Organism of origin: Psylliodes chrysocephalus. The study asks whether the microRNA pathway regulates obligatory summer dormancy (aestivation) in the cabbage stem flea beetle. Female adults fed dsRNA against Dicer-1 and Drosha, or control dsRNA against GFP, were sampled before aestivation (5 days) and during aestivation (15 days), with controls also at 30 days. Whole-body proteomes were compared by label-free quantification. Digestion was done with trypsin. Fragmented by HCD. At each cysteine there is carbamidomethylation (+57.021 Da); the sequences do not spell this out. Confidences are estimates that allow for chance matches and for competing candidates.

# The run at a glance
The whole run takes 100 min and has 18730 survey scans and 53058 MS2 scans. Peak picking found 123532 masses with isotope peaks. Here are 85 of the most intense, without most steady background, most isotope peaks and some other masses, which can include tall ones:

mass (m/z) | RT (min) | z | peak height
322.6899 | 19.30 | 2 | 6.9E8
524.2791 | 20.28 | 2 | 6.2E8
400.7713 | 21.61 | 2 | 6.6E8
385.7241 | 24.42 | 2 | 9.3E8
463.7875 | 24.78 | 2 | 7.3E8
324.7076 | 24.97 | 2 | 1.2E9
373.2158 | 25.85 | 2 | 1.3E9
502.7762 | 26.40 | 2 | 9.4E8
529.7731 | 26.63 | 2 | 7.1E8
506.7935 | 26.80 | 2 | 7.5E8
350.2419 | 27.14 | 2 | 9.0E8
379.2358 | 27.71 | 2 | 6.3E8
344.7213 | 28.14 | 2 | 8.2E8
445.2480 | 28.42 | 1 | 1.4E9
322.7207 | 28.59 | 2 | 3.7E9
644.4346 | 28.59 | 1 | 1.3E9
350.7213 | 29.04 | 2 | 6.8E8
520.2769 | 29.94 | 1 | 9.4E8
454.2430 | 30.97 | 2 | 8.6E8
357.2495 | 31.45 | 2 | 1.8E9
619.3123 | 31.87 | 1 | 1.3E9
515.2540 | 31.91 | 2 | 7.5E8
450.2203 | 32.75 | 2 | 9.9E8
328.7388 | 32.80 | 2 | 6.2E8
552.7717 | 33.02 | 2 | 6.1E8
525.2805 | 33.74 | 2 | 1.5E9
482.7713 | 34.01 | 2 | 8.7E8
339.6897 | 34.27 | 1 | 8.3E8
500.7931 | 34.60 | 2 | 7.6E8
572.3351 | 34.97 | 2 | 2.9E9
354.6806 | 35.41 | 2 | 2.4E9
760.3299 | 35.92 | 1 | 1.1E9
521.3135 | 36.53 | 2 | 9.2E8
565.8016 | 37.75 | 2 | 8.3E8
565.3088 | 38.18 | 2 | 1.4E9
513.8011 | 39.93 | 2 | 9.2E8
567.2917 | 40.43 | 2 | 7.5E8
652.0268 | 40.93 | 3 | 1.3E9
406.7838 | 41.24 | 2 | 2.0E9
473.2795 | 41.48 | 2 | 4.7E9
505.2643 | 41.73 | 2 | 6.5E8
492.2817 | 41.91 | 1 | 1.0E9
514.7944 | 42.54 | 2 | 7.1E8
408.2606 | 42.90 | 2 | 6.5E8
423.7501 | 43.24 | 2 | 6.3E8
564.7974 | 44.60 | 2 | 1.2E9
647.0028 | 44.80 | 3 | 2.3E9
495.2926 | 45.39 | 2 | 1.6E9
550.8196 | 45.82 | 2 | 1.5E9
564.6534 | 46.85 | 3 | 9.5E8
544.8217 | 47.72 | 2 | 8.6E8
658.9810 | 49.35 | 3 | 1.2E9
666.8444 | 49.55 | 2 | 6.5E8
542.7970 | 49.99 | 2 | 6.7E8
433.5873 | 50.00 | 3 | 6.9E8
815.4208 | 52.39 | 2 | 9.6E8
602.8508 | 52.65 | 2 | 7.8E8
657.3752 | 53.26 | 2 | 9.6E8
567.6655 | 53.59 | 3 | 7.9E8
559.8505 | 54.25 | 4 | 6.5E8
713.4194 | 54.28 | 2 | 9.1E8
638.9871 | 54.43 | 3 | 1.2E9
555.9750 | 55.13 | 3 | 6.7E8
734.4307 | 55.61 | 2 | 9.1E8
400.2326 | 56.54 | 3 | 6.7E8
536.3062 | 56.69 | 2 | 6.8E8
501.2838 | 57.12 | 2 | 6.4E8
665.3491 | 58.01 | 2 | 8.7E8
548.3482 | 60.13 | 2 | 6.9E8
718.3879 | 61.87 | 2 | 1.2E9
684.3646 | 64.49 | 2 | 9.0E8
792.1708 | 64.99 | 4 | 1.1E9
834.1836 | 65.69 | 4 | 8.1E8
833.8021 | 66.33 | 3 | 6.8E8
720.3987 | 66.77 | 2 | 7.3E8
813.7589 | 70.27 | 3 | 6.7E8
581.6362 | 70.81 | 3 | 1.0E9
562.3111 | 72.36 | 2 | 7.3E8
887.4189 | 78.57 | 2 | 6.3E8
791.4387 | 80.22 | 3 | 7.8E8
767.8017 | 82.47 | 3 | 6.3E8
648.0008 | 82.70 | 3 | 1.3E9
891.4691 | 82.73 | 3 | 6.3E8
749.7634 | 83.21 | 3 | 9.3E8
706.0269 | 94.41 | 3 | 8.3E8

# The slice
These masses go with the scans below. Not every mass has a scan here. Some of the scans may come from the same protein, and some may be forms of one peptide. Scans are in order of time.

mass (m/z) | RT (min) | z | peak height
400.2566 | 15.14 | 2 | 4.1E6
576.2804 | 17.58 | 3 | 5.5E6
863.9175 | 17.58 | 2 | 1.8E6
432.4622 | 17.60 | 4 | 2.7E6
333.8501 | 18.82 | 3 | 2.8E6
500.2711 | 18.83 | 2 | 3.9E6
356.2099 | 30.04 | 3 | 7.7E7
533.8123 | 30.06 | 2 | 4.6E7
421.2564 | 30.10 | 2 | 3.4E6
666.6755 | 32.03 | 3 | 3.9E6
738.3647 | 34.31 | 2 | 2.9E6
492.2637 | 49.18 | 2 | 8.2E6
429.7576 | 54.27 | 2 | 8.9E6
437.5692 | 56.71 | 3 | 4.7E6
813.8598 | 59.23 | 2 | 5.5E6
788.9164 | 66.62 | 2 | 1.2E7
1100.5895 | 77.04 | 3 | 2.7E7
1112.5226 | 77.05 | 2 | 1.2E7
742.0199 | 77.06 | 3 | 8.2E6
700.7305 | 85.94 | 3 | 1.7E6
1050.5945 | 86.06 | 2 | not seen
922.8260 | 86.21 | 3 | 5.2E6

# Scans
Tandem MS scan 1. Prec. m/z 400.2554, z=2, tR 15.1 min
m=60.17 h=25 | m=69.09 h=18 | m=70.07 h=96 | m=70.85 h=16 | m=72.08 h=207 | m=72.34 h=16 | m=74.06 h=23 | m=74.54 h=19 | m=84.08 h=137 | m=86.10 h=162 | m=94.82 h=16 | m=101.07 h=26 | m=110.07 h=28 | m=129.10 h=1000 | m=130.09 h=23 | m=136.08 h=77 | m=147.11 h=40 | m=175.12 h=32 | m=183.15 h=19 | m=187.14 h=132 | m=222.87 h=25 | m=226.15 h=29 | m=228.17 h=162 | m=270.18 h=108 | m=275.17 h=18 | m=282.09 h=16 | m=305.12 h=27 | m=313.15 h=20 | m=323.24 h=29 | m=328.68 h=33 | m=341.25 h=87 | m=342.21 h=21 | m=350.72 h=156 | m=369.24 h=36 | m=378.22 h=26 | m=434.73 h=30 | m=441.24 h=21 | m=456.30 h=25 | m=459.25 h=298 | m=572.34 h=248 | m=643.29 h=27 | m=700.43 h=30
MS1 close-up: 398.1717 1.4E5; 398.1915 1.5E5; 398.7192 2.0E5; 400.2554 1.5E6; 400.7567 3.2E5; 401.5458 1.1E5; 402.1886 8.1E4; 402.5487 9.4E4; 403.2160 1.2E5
Annotation: 147.11 (y1), 275.17 (y3), 459.25 (y5), 572.34 (y6), 700.43 (y7), 350.72 (y7 2+), 228.17 (b2), 341.25 (b3), 129.10 (y1-H2O), 130.09 (y1-NH3), 441.24 (y5-H2O), 342.21 (y7-NH3 2+), 323.24 (b3-H2O), 313.15 (PSGA internal), 70.07 (immonium P), 72.08 (immonium V), 84.08 (immonium K-NH3), 86.10 (immonium L/I)
Call: VKLPSGAK
How sure: 0.80

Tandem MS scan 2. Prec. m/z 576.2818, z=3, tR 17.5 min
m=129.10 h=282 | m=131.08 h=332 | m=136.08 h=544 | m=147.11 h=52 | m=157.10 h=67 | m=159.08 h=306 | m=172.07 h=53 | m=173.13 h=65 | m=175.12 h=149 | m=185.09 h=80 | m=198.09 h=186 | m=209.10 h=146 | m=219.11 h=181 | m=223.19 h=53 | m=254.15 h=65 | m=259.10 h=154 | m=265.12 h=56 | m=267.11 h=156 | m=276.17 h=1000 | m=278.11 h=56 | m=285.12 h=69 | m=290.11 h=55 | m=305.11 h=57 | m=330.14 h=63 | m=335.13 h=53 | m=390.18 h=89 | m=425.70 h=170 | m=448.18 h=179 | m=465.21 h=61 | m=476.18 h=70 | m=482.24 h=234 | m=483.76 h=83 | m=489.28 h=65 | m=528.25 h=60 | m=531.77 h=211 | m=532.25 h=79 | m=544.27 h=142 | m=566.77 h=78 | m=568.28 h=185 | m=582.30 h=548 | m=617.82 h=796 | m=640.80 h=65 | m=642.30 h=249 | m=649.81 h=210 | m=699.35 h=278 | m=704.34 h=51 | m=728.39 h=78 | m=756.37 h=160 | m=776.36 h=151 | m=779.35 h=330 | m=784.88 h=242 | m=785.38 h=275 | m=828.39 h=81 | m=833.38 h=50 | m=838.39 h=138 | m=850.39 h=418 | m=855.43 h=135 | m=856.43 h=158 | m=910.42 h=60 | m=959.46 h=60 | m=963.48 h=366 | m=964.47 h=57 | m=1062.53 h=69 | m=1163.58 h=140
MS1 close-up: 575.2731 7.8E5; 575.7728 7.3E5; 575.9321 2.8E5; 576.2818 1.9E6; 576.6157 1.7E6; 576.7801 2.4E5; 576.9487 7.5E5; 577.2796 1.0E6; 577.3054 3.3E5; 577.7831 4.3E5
Annotation: 175.12 (y1), 276.17 (y2), 528.25 (y4), 642.30 (y5), 779.35 (y6), 390.18 (y6 2+), 850.39 (y7), 425.70 (y7 2+), 963.48 (y8), 482.24 (y8 2+), 1062.53 (y9), 531.77 (y9 2+), 1163.58 (y10), 582.30 (y10 2+), 617.82 (y11 2+), 699.35 (y12 2+), 756.37 (y13 2+), 784.88 (y14 2+), 828.39 (y15 2+), 159.08 (b2), 330.14 (b4), 833.38 (y7-NH3), 776.36 (y14-NH3 2+), 198.09 (b3-H2O), 476.18 (b5-NH3), 131.08 (a2), 172.07 (GN internal), 209.10 (AH internal), 259.10 (SGN internal), 278.11 (NY internal), 335.13 (GNY internal), 136.08 (immonium Y), 785.38 (y14 2+ isotope)
Call: ASGNYATVIAHNHDTR
How sure: 0.99

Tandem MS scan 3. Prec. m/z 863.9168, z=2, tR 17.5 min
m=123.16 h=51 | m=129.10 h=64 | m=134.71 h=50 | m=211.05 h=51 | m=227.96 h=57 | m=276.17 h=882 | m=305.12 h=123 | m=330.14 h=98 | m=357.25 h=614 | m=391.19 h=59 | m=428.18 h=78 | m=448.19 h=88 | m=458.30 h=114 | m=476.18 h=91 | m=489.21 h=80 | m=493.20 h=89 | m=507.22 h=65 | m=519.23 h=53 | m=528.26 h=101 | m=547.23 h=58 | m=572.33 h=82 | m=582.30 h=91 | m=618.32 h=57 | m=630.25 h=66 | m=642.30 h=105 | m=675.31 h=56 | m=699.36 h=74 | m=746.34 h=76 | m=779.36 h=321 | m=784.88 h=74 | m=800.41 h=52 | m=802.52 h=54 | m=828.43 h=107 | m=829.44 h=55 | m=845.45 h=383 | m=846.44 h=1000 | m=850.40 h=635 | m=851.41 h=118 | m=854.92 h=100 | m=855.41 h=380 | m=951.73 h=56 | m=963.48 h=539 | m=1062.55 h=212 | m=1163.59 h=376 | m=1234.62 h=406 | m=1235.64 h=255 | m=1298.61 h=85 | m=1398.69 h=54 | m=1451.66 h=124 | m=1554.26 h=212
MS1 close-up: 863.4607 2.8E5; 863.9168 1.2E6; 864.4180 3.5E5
The same neutral mass as scan 2, in a different charge state and at about the same time. The peaks in common include scan 2's y6, y7, y8, y9, y10, y10 2+, y12 2+ and y14 2+.
Annotation: 276.17 (y2), 391.19 (y3), 528.26 (y4), 642.30 (y5), 779.36 (y6), 850.40 (y7), 963.48 (y8), 1062.55 (y9), 1163.59 (y10), 582.30 (y10 2+), 1234.62 (y11), 699.36 (y12 2+), 784.88 (y14 2+), 330.14 (b4), 493.20 (b5), 1451.66 (b14), 476.18 (b5-NH3), 746.34 (b8-H2O), 854.92 (p-H2O 2+), 855.41 (p-NH3 2+)
Call: ASGNYATVIAHNHDTR
How sure: 0.99

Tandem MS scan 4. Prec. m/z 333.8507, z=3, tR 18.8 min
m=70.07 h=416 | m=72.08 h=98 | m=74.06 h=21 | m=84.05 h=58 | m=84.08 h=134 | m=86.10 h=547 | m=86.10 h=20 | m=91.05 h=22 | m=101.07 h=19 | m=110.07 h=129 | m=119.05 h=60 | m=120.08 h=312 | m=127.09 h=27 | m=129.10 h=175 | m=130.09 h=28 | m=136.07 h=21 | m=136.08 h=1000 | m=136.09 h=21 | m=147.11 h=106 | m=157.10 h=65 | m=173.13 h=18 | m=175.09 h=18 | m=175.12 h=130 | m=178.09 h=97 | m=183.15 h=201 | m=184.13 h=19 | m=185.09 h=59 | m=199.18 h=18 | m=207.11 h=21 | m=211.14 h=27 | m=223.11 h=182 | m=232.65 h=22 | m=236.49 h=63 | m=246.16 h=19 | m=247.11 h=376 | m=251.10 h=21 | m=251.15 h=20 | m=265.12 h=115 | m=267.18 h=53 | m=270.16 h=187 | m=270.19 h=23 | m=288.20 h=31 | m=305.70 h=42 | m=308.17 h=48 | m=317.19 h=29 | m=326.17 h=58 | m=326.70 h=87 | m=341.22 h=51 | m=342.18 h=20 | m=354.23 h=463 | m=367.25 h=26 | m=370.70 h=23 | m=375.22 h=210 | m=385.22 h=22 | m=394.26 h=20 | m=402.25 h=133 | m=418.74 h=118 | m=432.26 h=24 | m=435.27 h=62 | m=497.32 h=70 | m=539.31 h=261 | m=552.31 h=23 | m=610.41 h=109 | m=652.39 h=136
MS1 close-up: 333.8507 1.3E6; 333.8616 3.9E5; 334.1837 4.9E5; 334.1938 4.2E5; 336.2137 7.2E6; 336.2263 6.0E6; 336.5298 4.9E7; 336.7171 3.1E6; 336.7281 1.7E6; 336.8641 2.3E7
Annotation: 175.12 (y1), 288.20 (y2), 402.25 (y3), 539.31 (y4), 270.16 (y4 2+), 652.39 (y5), 326.70 (y5 2+), 375.22 (y6 2+), 418.74 (y7 2+), 251.10 (b2), 385.22 (y3-NH3), 223.11 (a2), 157.10 (SP-CO internal), 183.15 (PL-CO internal), 185.09 (SP internal), 211.14 (PL internal), 251.15 (LH internal), 70.07 (immonium P), 86.10 (immonium L/I), 110.07 (immonium H), 136.08 (immonium Y)
Call: YSPLHNIR
How sure: 0.99

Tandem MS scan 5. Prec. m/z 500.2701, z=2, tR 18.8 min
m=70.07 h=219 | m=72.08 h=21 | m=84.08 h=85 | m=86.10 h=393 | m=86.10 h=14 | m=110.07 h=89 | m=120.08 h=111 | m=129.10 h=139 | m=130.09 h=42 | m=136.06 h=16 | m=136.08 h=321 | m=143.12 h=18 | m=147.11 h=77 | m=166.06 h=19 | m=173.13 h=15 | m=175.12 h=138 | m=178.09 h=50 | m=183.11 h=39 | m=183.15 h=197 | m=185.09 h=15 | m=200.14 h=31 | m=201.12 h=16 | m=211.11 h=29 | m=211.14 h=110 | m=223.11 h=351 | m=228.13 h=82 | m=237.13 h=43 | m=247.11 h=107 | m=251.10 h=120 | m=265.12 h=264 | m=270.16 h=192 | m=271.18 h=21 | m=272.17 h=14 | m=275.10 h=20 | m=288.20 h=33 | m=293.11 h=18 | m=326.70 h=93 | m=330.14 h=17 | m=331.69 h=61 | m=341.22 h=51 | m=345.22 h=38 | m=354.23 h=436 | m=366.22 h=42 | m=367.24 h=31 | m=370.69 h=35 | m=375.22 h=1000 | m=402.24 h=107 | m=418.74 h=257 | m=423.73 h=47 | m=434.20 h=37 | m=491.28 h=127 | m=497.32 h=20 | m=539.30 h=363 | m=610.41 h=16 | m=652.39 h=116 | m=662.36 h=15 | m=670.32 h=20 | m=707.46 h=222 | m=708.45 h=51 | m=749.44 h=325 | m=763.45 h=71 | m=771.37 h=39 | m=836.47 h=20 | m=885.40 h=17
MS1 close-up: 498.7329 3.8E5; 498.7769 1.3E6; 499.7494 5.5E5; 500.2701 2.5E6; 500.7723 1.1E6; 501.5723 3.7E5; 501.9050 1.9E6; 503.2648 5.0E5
Same neutral mass as scan 4, in a different charge state and at about the same time. Shared peaks include that scan's y2, y3, y4, y4 2+, y5, y5 2+, y6 2+ and y7 2+.
Annotation: 175.12 (y1), 288.20 (y2), 402.24 (y3), 539.30 (y4), 270.16 (y4 2+), 652.39 (y5), 326.70 (y5 2+), 749.44 (y6), 375.22 (y6 2+), 836.47 (y7), 418.74 (y7 2+), 251.10 (b2), 271.18 (y2-NH3), 330.14 (b3-H2O), 223.11 (a2), 183.15 (PL-CO internal), 185.09 (SP internal), 200.14 (NI-CO internal), 211.14 (PL internal), 228.13 (NI internal), 70.07 (immonium P), 86.10 (immonium L/I), 110.07 (immonium H), 136.08 (immonium Y)
Call: YSPLHNIR
How sure: 0.99

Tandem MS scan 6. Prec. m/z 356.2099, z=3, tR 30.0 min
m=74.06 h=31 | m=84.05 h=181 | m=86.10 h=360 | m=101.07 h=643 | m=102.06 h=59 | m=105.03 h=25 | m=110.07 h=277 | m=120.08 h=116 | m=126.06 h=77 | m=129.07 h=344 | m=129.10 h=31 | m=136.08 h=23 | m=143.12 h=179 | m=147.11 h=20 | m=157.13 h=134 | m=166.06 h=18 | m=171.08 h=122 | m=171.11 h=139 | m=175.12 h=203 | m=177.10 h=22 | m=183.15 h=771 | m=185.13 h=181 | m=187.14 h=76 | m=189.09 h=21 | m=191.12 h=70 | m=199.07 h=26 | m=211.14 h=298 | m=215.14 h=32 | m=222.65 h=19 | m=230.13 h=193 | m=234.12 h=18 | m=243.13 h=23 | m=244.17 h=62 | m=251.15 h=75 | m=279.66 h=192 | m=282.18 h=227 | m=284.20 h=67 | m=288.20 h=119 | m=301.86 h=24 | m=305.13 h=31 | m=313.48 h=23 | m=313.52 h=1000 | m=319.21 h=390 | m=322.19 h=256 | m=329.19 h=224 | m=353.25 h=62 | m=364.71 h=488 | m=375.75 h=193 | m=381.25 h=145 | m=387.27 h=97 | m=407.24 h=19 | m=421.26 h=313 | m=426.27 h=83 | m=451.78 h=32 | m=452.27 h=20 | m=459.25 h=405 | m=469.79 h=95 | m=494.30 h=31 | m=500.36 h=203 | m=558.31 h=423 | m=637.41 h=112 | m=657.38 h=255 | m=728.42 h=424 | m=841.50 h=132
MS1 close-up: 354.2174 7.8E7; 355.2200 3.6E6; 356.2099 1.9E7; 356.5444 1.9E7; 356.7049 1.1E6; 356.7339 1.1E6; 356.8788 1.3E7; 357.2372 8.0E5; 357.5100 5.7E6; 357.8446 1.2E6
Annotation: 175.12 (y1), 322.19 (y2), 459.25 (y3), 230.13 (y3 2+), 558.31 (y4), 279.66 (y4 2+), 657.38 (y5), 329.19 (y5 2+), 728.42 (y6), 364.71 (y6 2+), 841.50 (y7), 421.26 (y7 2+), 469.79 (y8 2+), 313.52 (y8 3+), 129.07 (b2), 101.07 (a2), 143.12 (AV-CO internal), 157.13 (LA-CO internal), 171.11 (AV internal), 183.15 (PL-CO internal), 185.13 (LA internal), 211.14 (PL internal), 282.18 (APL internal), 284.20 (LAV internal), 381.25 (PLAV internal), 407.24 (AVVH internal), 86.10 (immonium L/I), 110.07 (immonium H), 120.08 (immonium F)
Call: GAPLAVVHFR
How sure: 0.99

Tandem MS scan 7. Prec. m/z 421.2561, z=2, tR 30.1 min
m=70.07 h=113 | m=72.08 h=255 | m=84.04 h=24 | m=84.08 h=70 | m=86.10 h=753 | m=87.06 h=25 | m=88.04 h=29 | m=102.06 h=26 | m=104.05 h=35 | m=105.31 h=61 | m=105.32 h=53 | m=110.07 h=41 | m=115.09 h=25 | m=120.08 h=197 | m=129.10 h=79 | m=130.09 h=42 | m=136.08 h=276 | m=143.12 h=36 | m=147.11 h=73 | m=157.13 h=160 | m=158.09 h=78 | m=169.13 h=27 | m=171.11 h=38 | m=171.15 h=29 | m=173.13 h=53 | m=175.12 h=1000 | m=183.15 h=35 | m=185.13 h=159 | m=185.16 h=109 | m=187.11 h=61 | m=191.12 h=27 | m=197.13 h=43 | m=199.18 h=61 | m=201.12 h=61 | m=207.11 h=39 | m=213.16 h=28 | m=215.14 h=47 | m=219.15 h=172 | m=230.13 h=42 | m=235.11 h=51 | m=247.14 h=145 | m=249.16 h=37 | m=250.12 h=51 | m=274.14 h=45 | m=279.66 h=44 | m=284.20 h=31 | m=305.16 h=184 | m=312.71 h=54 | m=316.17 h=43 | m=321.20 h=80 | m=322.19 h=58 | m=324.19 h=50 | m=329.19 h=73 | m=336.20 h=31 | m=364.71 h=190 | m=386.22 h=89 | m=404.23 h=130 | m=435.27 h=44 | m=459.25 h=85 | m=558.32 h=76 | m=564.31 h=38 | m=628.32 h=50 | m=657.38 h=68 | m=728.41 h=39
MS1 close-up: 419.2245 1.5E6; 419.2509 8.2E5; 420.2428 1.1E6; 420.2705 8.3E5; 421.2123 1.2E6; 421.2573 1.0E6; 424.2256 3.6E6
Against scan 6, this peptide measures about 225.11 Da lighter. Shared peaks include that scan's y2, y3, y4, y4 2+, y5, y5 2+, y6 and y6 2+.
Annotation: 175.12 (y1), 322.19 (y2), 459.25 (y3), 558.32 (y4), 279.66 (y4 2+), 657.38 (y5), 329.19 (y5 2+), 728.41 (y6), 364.71 (y6 2+), 185.13 (b2), 284.20 (b3), 158.09 (y1-NH3), 305.16 (y2-NH3), 157.13 (a2), 143.12 (AV-CO internal), 171.11 (AV internal), 72.08 (immonium V), 86.10 (immonium L/I), 110.07 (immonium H), 120.08 (immonium F)
Call: LAVVHFR
How sure: 0.99

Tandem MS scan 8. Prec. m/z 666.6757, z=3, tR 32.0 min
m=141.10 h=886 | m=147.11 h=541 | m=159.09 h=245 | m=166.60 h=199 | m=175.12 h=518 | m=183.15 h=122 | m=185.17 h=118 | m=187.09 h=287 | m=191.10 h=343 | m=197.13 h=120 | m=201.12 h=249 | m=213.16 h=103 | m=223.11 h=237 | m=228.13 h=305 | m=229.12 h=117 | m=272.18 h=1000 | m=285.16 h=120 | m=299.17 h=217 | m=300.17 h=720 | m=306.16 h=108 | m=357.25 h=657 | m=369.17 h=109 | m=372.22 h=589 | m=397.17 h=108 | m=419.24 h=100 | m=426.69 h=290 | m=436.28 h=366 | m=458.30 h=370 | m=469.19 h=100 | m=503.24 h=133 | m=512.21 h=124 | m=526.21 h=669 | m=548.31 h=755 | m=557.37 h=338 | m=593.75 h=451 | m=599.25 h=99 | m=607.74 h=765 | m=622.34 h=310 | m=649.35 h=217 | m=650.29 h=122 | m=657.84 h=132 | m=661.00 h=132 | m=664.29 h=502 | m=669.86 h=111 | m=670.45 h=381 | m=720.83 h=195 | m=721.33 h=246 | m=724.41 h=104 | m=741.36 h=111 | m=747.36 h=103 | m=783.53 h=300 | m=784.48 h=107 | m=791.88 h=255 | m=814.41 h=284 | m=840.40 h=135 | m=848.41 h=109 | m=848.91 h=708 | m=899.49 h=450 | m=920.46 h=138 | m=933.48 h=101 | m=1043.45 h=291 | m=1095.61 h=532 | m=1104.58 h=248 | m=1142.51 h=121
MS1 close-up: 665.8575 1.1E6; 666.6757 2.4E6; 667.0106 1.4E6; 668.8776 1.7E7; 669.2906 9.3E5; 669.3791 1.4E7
Annotation: 147.11 (y1), 357.25 (y3), 458.30 (y4), 557.37 (y5), 670.45 (y6), 783.53 (y7), 933.48 (y17 2+), 397.17 (b4), 469.19 (b9 2+), 526.21 (b10 2+), 607.74 (b11 2+), 664.29 (b12 2+), 720.83 (b13 2+), 369.17 (a4), 721.33 (b13 2+ isotope)
Call: MGAHVSHCGNYLIVTPIK at M+1
How sure: 0.99

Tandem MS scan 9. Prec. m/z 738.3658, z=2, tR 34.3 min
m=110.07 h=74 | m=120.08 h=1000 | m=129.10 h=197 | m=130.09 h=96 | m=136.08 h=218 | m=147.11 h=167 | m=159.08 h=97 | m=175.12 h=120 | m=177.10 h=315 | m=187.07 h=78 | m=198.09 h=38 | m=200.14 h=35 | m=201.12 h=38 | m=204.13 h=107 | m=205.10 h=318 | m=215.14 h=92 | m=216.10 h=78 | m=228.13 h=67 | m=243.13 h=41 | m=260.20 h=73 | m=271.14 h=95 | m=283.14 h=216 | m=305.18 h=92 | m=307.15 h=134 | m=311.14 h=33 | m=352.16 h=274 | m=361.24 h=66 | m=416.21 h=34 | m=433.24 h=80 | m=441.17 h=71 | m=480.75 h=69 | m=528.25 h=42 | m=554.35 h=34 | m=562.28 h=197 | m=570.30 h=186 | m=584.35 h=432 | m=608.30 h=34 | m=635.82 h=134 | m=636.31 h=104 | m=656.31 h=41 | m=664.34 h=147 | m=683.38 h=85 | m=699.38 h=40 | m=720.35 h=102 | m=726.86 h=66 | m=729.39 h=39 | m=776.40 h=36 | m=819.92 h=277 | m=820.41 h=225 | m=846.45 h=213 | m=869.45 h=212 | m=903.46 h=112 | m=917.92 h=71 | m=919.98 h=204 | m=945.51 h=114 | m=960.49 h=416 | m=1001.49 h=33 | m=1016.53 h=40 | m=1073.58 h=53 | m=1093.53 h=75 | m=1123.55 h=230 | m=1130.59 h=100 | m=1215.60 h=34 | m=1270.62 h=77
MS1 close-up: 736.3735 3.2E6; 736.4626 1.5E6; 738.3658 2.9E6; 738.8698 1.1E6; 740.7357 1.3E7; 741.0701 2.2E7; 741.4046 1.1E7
Annotation: 147.11 (y1), 204.13 (y2), 305.18 (y3), 433.24 (y4), 570.30 (y5), 683.38 (y6), 846.45 (y7), 903.46 (y8), 960.49 (y9), 480.75 (y9 2+), 1123.55 (y10), 562.28 (y10 2+), 1270.62 (y11), 205.10 (b2), 352.16 (b3), 129.10 (y1-H2O), 130.09 (y1-NH3), 416.21 (y4-NH3), 177.10 (a2), 159.08 (TG internal), 283.14 (FY-CO internal), 311.14 (FY internal), 441.17 (YGGY internal), 110.07 (immonium H), 120.08 (immonium F), 136.08 (immonium Y)
Call: GFFYGGYLHQTGK at M+1
How sure: 0.90

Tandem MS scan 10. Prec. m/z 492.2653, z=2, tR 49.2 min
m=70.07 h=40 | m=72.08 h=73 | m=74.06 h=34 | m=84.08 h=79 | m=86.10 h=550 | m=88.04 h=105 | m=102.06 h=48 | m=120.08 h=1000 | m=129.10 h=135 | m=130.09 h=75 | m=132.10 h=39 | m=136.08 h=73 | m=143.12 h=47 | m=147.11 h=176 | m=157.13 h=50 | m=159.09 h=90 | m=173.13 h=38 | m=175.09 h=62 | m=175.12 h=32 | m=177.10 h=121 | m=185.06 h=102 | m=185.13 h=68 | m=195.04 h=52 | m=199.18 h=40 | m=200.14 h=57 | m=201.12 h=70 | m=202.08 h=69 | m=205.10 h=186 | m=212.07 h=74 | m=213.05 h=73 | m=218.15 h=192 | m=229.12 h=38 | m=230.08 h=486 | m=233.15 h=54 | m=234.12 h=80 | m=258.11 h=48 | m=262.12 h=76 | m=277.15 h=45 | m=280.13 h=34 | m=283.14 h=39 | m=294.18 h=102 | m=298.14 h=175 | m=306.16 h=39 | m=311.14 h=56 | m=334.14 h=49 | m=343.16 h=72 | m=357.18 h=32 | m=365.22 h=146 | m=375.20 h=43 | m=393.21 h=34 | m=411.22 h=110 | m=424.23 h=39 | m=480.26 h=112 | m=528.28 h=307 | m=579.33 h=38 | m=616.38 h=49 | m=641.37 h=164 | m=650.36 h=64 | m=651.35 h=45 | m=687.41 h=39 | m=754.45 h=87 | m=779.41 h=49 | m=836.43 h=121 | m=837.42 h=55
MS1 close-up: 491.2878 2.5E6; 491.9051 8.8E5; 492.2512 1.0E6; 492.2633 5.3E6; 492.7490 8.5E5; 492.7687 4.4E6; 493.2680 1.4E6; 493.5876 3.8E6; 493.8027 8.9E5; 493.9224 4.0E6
Annotation: 147.11 (y1), 218.15 (y2), 365.22 (y3), 528.28 (y4), 641.37 (y5), 754.45 (y6), 230.08 (b2), 343.16 (b3), 837.42 (b7), 129.10 (y1-H2O), 130.09 (y1-NH3), 200.14 (y2-H2O), 201.12 (y2-NH3), 212.07 (b2-H2O), 213.05 (b2-NH3), 88.04 (a1), 202.08 (a2), 277.15 (LY internal), 283.14 (YF-CO internal), 311.14 (YF internal), 424.23 (LYF internal), 84.08 (immonium K-NH3), 86.10 (immonium L/I), 120.08 (immonium F), 136.08 (immonium Y)
Call: DNLLYFAK
How sure: 0.99

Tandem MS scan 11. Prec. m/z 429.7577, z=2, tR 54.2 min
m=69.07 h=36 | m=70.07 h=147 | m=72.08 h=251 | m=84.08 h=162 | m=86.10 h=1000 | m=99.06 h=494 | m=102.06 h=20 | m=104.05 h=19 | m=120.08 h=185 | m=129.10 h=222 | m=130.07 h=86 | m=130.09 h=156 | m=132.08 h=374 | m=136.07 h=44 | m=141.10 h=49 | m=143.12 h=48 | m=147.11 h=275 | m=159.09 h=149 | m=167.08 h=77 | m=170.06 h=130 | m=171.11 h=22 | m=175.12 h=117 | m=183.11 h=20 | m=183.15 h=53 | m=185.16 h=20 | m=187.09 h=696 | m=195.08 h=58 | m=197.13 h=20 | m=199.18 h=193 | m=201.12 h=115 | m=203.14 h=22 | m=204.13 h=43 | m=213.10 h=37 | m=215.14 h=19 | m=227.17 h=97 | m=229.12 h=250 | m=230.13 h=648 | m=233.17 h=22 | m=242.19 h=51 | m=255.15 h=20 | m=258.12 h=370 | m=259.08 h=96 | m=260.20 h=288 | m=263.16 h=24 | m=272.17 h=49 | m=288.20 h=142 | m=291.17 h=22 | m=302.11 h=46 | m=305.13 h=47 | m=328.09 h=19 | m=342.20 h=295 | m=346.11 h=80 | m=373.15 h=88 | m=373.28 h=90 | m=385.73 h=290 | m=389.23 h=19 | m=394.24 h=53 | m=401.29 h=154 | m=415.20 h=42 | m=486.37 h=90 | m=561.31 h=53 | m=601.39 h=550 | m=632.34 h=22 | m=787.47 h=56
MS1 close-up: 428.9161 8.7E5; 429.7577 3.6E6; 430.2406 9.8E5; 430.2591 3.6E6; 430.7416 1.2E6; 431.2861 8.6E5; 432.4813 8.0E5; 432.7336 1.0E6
Annotation: 147.11 (y1), 260.20 (y2), 373.28 (y3), 486.37 (y4), 601.39 (y5), 787.47 (y6), 394.24 (y6 2+), 258.12 (b2), 373.15 (b3), 129.10 (y1-H2O), 130.09 (y1-NH3), 242.19 (y2-H2O), 385.73 (y6-NH3 2+), 230.13 (a2), 199.18 (LL-CO internal), 201.12 (DL-CO internal), 227.17 (LL internal), 229.12 (DL internal), 302.11 (WD internal), 342.20 (DLL internal), 415.20 (WDL internal), 84.08 (immonium K-NH3), 86.10 (immonium L/I), 159.09 (immonium W)
Call: AWDLLLK
How sure: 0.99

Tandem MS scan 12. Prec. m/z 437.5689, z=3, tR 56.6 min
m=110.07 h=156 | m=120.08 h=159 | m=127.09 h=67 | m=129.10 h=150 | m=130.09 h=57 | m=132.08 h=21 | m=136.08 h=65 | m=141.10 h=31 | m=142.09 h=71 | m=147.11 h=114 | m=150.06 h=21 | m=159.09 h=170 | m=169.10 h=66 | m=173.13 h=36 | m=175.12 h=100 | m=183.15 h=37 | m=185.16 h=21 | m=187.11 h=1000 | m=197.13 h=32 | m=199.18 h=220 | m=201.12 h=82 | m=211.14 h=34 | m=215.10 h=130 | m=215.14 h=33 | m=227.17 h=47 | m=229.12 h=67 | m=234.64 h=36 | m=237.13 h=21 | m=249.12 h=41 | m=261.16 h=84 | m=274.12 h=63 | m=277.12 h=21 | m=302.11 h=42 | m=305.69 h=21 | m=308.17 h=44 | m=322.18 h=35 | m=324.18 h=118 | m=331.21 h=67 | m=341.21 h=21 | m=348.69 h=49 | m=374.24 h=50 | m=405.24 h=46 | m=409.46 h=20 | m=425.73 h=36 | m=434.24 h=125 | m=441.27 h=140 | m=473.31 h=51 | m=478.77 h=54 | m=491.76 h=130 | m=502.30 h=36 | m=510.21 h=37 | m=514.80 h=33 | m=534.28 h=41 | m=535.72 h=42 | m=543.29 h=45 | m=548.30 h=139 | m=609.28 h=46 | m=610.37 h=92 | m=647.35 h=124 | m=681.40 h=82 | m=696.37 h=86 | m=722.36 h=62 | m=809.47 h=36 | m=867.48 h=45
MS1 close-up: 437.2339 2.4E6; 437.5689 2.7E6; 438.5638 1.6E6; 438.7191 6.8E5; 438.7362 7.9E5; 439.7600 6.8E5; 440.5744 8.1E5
Annotation: 147.11 (y1), 261.16 (y2), 374.24 (y3), 473.31 (y4), 610.37 (y5), 305.69 (y5 2+), 681.40 (y6), 341.21 (y6 2+), 867.48 (y7), 434.24 (y7 2+), 491.76 (y8 2+), 548.30 (y9 2+), 215.10 (b2), 129.10 (y1-H2O), 130.09 (y1-NH3), 425.73 (y7-NH3 2+), 187.11 (a2), 201.12 (LD-CO internal), 229.12 (LD internal), 237.13 (HV internal), 274.12 (DW-CO internal), 302.11 (DW internal), 308.17 (AHV internal), 510.21 (DWAH internal), 110.07 (immonium H), 159.09 (immonium W)
Call: DVLDWAHVINK at M+1
How sure: 0.99

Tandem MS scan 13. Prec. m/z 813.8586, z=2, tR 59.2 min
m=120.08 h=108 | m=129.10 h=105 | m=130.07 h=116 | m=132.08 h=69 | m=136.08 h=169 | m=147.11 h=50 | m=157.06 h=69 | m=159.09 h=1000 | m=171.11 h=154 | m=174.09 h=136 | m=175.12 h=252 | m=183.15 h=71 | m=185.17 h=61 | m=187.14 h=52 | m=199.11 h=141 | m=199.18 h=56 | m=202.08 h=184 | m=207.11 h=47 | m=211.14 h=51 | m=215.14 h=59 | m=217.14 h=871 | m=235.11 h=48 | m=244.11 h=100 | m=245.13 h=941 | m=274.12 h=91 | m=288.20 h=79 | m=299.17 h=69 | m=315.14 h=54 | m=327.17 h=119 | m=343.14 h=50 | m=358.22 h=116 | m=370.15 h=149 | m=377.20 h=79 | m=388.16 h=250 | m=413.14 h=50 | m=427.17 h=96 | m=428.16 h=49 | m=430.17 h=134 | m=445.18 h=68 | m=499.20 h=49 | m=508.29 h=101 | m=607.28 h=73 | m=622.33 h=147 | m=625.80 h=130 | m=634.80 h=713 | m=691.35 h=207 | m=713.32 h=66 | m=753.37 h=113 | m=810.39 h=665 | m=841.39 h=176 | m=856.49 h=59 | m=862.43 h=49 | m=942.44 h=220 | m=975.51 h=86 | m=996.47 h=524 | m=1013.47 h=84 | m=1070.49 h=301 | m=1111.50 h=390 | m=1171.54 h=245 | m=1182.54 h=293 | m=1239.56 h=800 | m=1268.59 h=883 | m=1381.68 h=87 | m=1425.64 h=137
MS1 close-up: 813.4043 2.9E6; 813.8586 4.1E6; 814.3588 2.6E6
Annotation: 175.12 (y1), 288.20 (y2), 508.29 (y4), 622.33 (y5), 753.37 (y6), 810.39 (y7), 996.47 (y8), 1111.50 (y9), 1182.54 (y10), 1239.56 (y11), 1425.64 (y12), 713.32 (y12 2+), 202.08 (b2), 388.16 (b3), 445.18 (b4), 370.15 (b3-H2O), 427.17 (b4-H2O), 428.16 (b4-NH3), 499.20 (b5-NH3), 174.09 (a2), 244.11 (WG internal), 274.12 (SW internal), 315.14 (WGA internal), 430.17 (WGAD internal), 136.08 (immonium Y), 159.09 (immonium W)
Call: NSWGADWGMNGYLR
How sure: 0.75

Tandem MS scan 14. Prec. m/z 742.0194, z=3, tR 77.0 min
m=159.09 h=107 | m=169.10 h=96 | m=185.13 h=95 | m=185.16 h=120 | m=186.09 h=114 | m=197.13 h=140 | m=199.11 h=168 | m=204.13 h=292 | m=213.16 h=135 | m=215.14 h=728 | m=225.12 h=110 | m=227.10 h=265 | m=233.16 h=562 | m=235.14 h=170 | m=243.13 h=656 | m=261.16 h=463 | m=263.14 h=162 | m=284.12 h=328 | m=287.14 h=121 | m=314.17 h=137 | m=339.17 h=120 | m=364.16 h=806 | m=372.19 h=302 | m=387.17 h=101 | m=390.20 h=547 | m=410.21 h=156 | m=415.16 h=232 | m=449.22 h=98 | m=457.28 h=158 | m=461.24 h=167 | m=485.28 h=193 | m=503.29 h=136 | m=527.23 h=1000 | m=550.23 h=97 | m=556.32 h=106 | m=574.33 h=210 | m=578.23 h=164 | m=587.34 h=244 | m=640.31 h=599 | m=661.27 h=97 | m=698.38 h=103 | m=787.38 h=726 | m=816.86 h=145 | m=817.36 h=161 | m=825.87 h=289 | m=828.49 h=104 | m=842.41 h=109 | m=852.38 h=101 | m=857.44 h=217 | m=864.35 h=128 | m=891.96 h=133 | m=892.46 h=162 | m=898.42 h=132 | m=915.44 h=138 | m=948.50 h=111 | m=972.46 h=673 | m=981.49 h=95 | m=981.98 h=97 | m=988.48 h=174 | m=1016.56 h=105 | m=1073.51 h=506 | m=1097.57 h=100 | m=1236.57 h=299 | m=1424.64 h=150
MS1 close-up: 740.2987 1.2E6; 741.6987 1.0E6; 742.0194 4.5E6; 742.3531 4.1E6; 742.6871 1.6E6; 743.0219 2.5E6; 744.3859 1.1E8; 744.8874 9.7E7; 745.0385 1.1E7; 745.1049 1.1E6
Annotation: 204.13 (y2), 364.16 (y3), 527.23 (y4), 640.31 (y5), 787.38 (y6), 915.44 (y7), 972.46 (y8), 1073.51 (y9), 1236.57 (y10), 1424.64 (y12), 825.87 (y14 2+), 243.13 (b2), 390.20 (b3), 503.29 (b4), 574.33 (b5), 857.44 (b8), 988.48 (b9), 898.42 (y7-NH3), 816.86 (y14-H2O 2+), 817.36 (y14-NH3 2+), 852.38 (y15-H2O 2+), 225.12 (b2-H2O), 372.19 (b3-H2O), 485.28 (b4-H2O), 556.32 (b5-H2O), 215.14 (a2), 169.10 (AP internal), 185.13 (IA internal), 186.09 (GQ internal), 199.11 (PE-CO internal), 227.10 (PE internal), 233.16 (LF-CO internal), 261.16 (LF internal), 284.12 (PEG internal), 287.14 (TGQ internal), 415.16 (PEGM internal), 578.23 (PEGMY internal)
Call: ELFIAPEGMYTGQFLYCGK
How sure: 0.99

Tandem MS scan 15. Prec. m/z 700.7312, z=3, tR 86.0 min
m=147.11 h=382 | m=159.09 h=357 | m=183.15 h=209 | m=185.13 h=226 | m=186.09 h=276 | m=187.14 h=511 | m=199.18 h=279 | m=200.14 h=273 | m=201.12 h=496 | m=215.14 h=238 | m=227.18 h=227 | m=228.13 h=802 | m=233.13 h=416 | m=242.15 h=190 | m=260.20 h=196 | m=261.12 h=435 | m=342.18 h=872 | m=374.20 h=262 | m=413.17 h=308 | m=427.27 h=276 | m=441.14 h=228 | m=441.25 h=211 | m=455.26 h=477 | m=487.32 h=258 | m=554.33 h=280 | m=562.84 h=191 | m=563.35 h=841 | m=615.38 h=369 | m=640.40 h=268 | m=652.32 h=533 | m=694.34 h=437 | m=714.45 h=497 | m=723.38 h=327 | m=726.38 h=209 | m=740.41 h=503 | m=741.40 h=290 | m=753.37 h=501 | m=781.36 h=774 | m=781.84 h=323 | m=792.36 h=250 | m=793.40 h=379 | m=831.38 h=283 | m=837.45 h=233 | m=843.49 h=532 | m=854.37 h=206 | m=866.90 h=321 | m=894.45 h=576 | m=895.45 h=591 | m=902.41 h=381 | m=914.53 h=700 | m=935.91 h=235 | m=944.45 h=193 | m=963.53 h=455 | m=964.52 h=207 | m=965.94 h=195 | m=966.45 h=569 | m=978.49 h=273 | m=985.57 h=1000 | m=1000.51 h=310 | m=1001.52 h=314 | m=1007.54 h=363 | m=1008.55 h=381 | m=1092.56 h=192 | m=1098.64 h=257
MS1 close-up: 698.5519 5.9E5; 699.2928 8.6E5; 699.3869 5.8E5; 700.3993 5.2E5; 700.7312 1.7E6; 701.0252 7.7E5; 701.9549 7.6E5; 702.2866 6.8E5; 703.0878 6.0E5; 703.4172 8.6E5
Annotation: 147.11 (y1), 260.20 (y2), 187.14 (y3 2+), 487.32 (y4), 615.38 (y5), 714.45 (y6), 843.49 (y7), 914.53 (y8), 985.57 (y9), 1098.64 (y10), 228.13 (b2), 342.18 (b3), 455.26 (b4), 554.33 (b5), 740.41 (b6), 837.45 (b7), 723.38 (b6-NH3), 200.14 (a2), 427.27 (a4), 374.20 (PYI internal), 441.25 (NNIV internal), 159.09 (immonium W)
Call: LNNIVWPYIAAEVQNIIK at M+2
How sure: 0.99

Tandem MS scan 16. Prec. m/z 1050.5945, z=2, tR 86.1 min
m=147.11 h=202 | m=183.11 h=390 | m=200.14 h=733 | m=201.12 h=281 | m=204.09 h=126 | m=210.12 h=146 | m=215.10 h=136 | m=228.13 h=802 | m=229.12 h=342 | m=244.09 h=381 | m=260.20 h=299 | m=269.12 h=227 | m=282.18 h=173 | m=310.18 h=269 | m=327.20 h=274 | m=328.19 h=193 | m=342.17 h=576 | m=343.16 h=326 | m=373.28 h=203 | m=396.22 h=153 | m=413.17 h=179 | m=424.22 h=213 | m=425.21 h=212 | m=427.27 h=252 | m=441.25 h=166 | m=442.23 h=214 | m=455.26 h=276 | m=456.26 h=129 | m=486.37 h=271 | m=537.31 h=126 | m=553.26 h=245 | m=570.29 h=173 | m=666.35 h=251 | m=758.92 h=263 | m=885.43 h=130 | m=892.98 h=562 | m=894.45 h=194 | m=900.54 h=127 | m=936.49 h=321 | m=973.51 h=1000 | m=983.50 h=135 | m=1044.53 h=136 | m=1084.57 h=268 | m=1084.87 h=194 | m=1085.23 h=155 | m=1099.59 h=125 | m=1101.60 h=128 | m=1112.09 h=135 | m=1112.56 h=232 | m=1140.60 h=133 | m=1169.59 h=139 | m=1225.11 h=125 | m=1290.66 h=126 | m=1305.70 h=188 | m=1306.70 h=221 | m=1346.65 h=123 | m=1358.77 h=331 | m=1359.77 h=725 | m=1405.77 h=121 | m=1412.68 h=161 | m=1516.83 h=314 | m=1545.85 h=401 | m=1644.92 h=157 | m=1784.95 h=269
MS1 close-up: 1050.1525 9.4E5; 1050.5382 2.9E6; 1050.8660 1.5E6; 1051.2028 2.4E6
Annotation: 147.11 (y1), 260.20 (y2), 373.28 (y3), 1359.77 (y12), 1545.85 (y13), 1644.92 (y14), 228.13 (b2), 342.17 (b3), 455.26 (b4), 210.12 (b2-H2O), 537.31 (b5-NH3), 983.50 (b8-NH3), 200.14 (a2), 427.27 (a4), 327.20 (NIV internal), 343.16 (VQN(deam) internal), 441.25 (NNIV internal)
Call: LNNIVWPYIAAEVQN(deam)IIK at M+1
How sure: 0.40
Other contenders: LNNIVWPYIAAEVQ(deam)NIIK at M+1 (prob. 0.05)

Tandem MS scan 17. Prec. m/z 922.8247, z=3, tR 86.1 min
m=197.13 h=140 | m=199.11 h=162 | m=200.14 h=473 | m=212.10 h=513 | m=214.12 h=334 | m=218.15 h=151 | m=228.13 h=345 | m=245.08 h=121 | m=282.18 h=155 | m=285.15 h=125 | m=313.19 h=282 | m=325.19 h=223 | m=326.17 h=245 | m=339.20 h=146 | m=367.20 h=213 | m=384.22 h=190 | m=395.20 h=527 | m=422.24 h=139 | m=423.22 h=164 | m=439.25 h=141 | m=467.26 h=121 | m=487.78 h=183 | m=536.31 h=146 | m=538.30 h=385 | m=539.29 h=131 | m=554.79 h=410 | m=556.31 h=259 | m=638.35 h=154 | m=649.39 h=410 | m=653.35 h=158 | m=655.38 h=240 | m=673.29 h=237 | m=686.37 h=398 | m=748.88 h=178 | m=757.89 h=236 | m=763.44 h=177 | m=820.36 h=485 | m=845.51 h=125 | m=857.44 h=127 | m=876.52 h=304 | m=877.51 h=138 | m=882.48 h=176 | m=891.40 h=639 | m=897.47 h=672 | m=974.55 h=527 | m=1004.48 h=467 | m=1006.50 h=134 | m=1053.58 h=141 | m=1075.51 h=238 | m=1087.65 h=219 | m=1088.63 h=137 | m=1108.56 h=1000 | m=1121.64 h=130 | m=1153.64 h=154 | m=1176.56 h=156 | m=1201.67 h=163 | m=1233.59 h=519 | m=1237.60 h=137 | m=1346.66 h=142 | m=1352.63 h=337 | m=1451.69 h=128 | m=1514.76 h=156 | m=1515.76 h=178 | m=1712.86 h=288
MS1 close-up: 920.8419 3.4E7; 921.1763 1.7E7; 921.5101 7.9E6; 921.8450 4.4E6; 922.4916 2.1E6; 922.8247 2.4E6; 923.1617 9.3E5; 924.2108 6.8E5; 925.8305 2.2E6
Annotation: 218.15 (y2), 686.37 (y6), 897.47 (y8), 1108.56 (y10), 554.79 (y10 2+), 1237.60 (y11), 1352.63 (y12), 1451.69 (y13), 228.13 (b2), 325.19 (b3), 422.24 (b4), 763.44 (b7), 876.52 (b8), 1201.67 (b11), 200.14 (a2), 326.17 (PLD internal), 439.25 (PLDI internal), 536.31 (PPLDI internal), 649.39 (PPLDIL internal), 653.35 (PVELVD internal)
Call: NLPPLDILPVELVDEPNPNPLEEAK at M+1
How sure: 0.99

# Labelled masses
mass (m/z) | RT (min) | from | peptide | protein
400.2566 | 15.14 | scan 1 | VKLPSGAK (uncertain) | Large ribosomal subunit protein uL2 (A0A9P0CE71), if the peptide is right
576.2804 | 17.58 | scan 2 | ASGNYATVIAHNHDTR | Large ribosomal subunit protein uL2 (A0A9P0CE71)
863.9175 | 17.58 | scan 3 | ASGNYATVIAHNHDTR | Large ribosomal subunit protein uL2 (A0A9P0CE71)
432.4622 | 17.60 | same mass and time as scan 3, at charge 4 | ASGNYATVIAHNHDTR | Large ribosomal subunit protein uL2 (A0A9P0CE71)
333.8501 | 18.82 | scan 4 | YSPLHNIR | Prolyl endopeptidase (A0A9P0CJ77)
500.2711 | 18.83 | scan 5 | YSPLHNIR | Prolyl endopeptidase (A0A9P0CJ77)
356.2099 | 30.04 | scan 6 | GAPLAVVHFR | Large ribosomal subunit protein uL2 (A0A9P0CE71)
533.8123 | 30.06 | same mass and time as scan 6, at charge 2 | GAPLAVVHFR | Large ribosomal subunit protein uL2 (A0A9P0CE71)
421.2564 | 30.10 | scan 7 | LAVVHFR | Large ribosomal subunit protein uL2 (A0A9P0CE71)
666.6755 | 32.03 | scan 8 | MGAHVSHCGNYLIVTPIK at M+1 | Prolyl endopeptidase (A0A9P0CJ77)
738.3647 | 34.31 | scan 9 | GFFYGGYLHQTGK at M+1 | Prolyl endopeptidase (A0A9P0CJ77)
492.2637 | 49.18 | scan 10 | DNLLYFAK | Prolyl endopeptidase (A0A9P0CJ77)
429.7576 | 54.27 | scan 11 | AWDLLLK | Bifunctional coenzyme A synthase (A0A9P0GC25)
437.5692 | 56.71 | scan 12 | DVLDWAHVINK at M+1 | Prolyl endopeptidase (A0A9P0CJ77)
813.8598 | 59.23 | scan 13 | NSWGADWGMNGYLR (uncertain) | -
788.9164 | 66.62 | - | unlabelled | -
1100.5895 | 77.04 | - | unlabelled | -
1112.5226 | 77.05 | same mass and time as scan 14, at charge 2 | ELFIAPEGMYTGQFLYCGK | Large ribosomal subunit protein uL2 (A0A9P0CE71)
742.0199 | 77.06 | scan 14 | ELFIAPEGMYTGQFLYCGK | Large ribosomal subunit protein uL2 (A0A9P0CE71)
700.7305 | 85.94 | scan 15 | LNNIVWPYIAAEVQNIIK at M+2 | Bifunctional coenzyme A synthase (A0A9P0GC25)
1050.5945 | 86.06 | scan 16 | LNNIVWPYIAAEVQN(deam)IIK at M+1 (only a guess) | Bifunctional coenzyme A synthase (A0A9P0GC25), if the peptide is right
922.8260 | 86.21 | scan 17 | NLPPLDILPVELVDEPNPNPLEEAK at M+1 | Bifunctional coenzyme A synthase (A0A9P0GC25)

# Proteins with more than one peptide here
- Scans 2, 3, 6, 7 and 14: 4 peptides of Large ribosomal subunit protein uL2 (PSYICH_LOCUS1052, A0A9P0CE71). These scans cover residues 55-64, 74-92 and 129-144 of its 257 residues. Scan 1 may belong here too.
- Scans 4, 5, 8, 9, 10 and 12: 5 peptides of Prolyl endopeptidase (PSYICH_LOCUS4274, A0A9P0CJ77). These scans cover residues 201-213, 252-269, 273-280, 351-361 and 629-636 of its 725 residues.
- Scans 11, 15 and 17: 3 peptides of Bifunctional coenzyme A synthase (PSYICH_LOCUS5168, A0A9P0GC25). These scans cover residues 279-303, 413-430 and 517-523 of its 527 residues. Scan 16 may belong here too.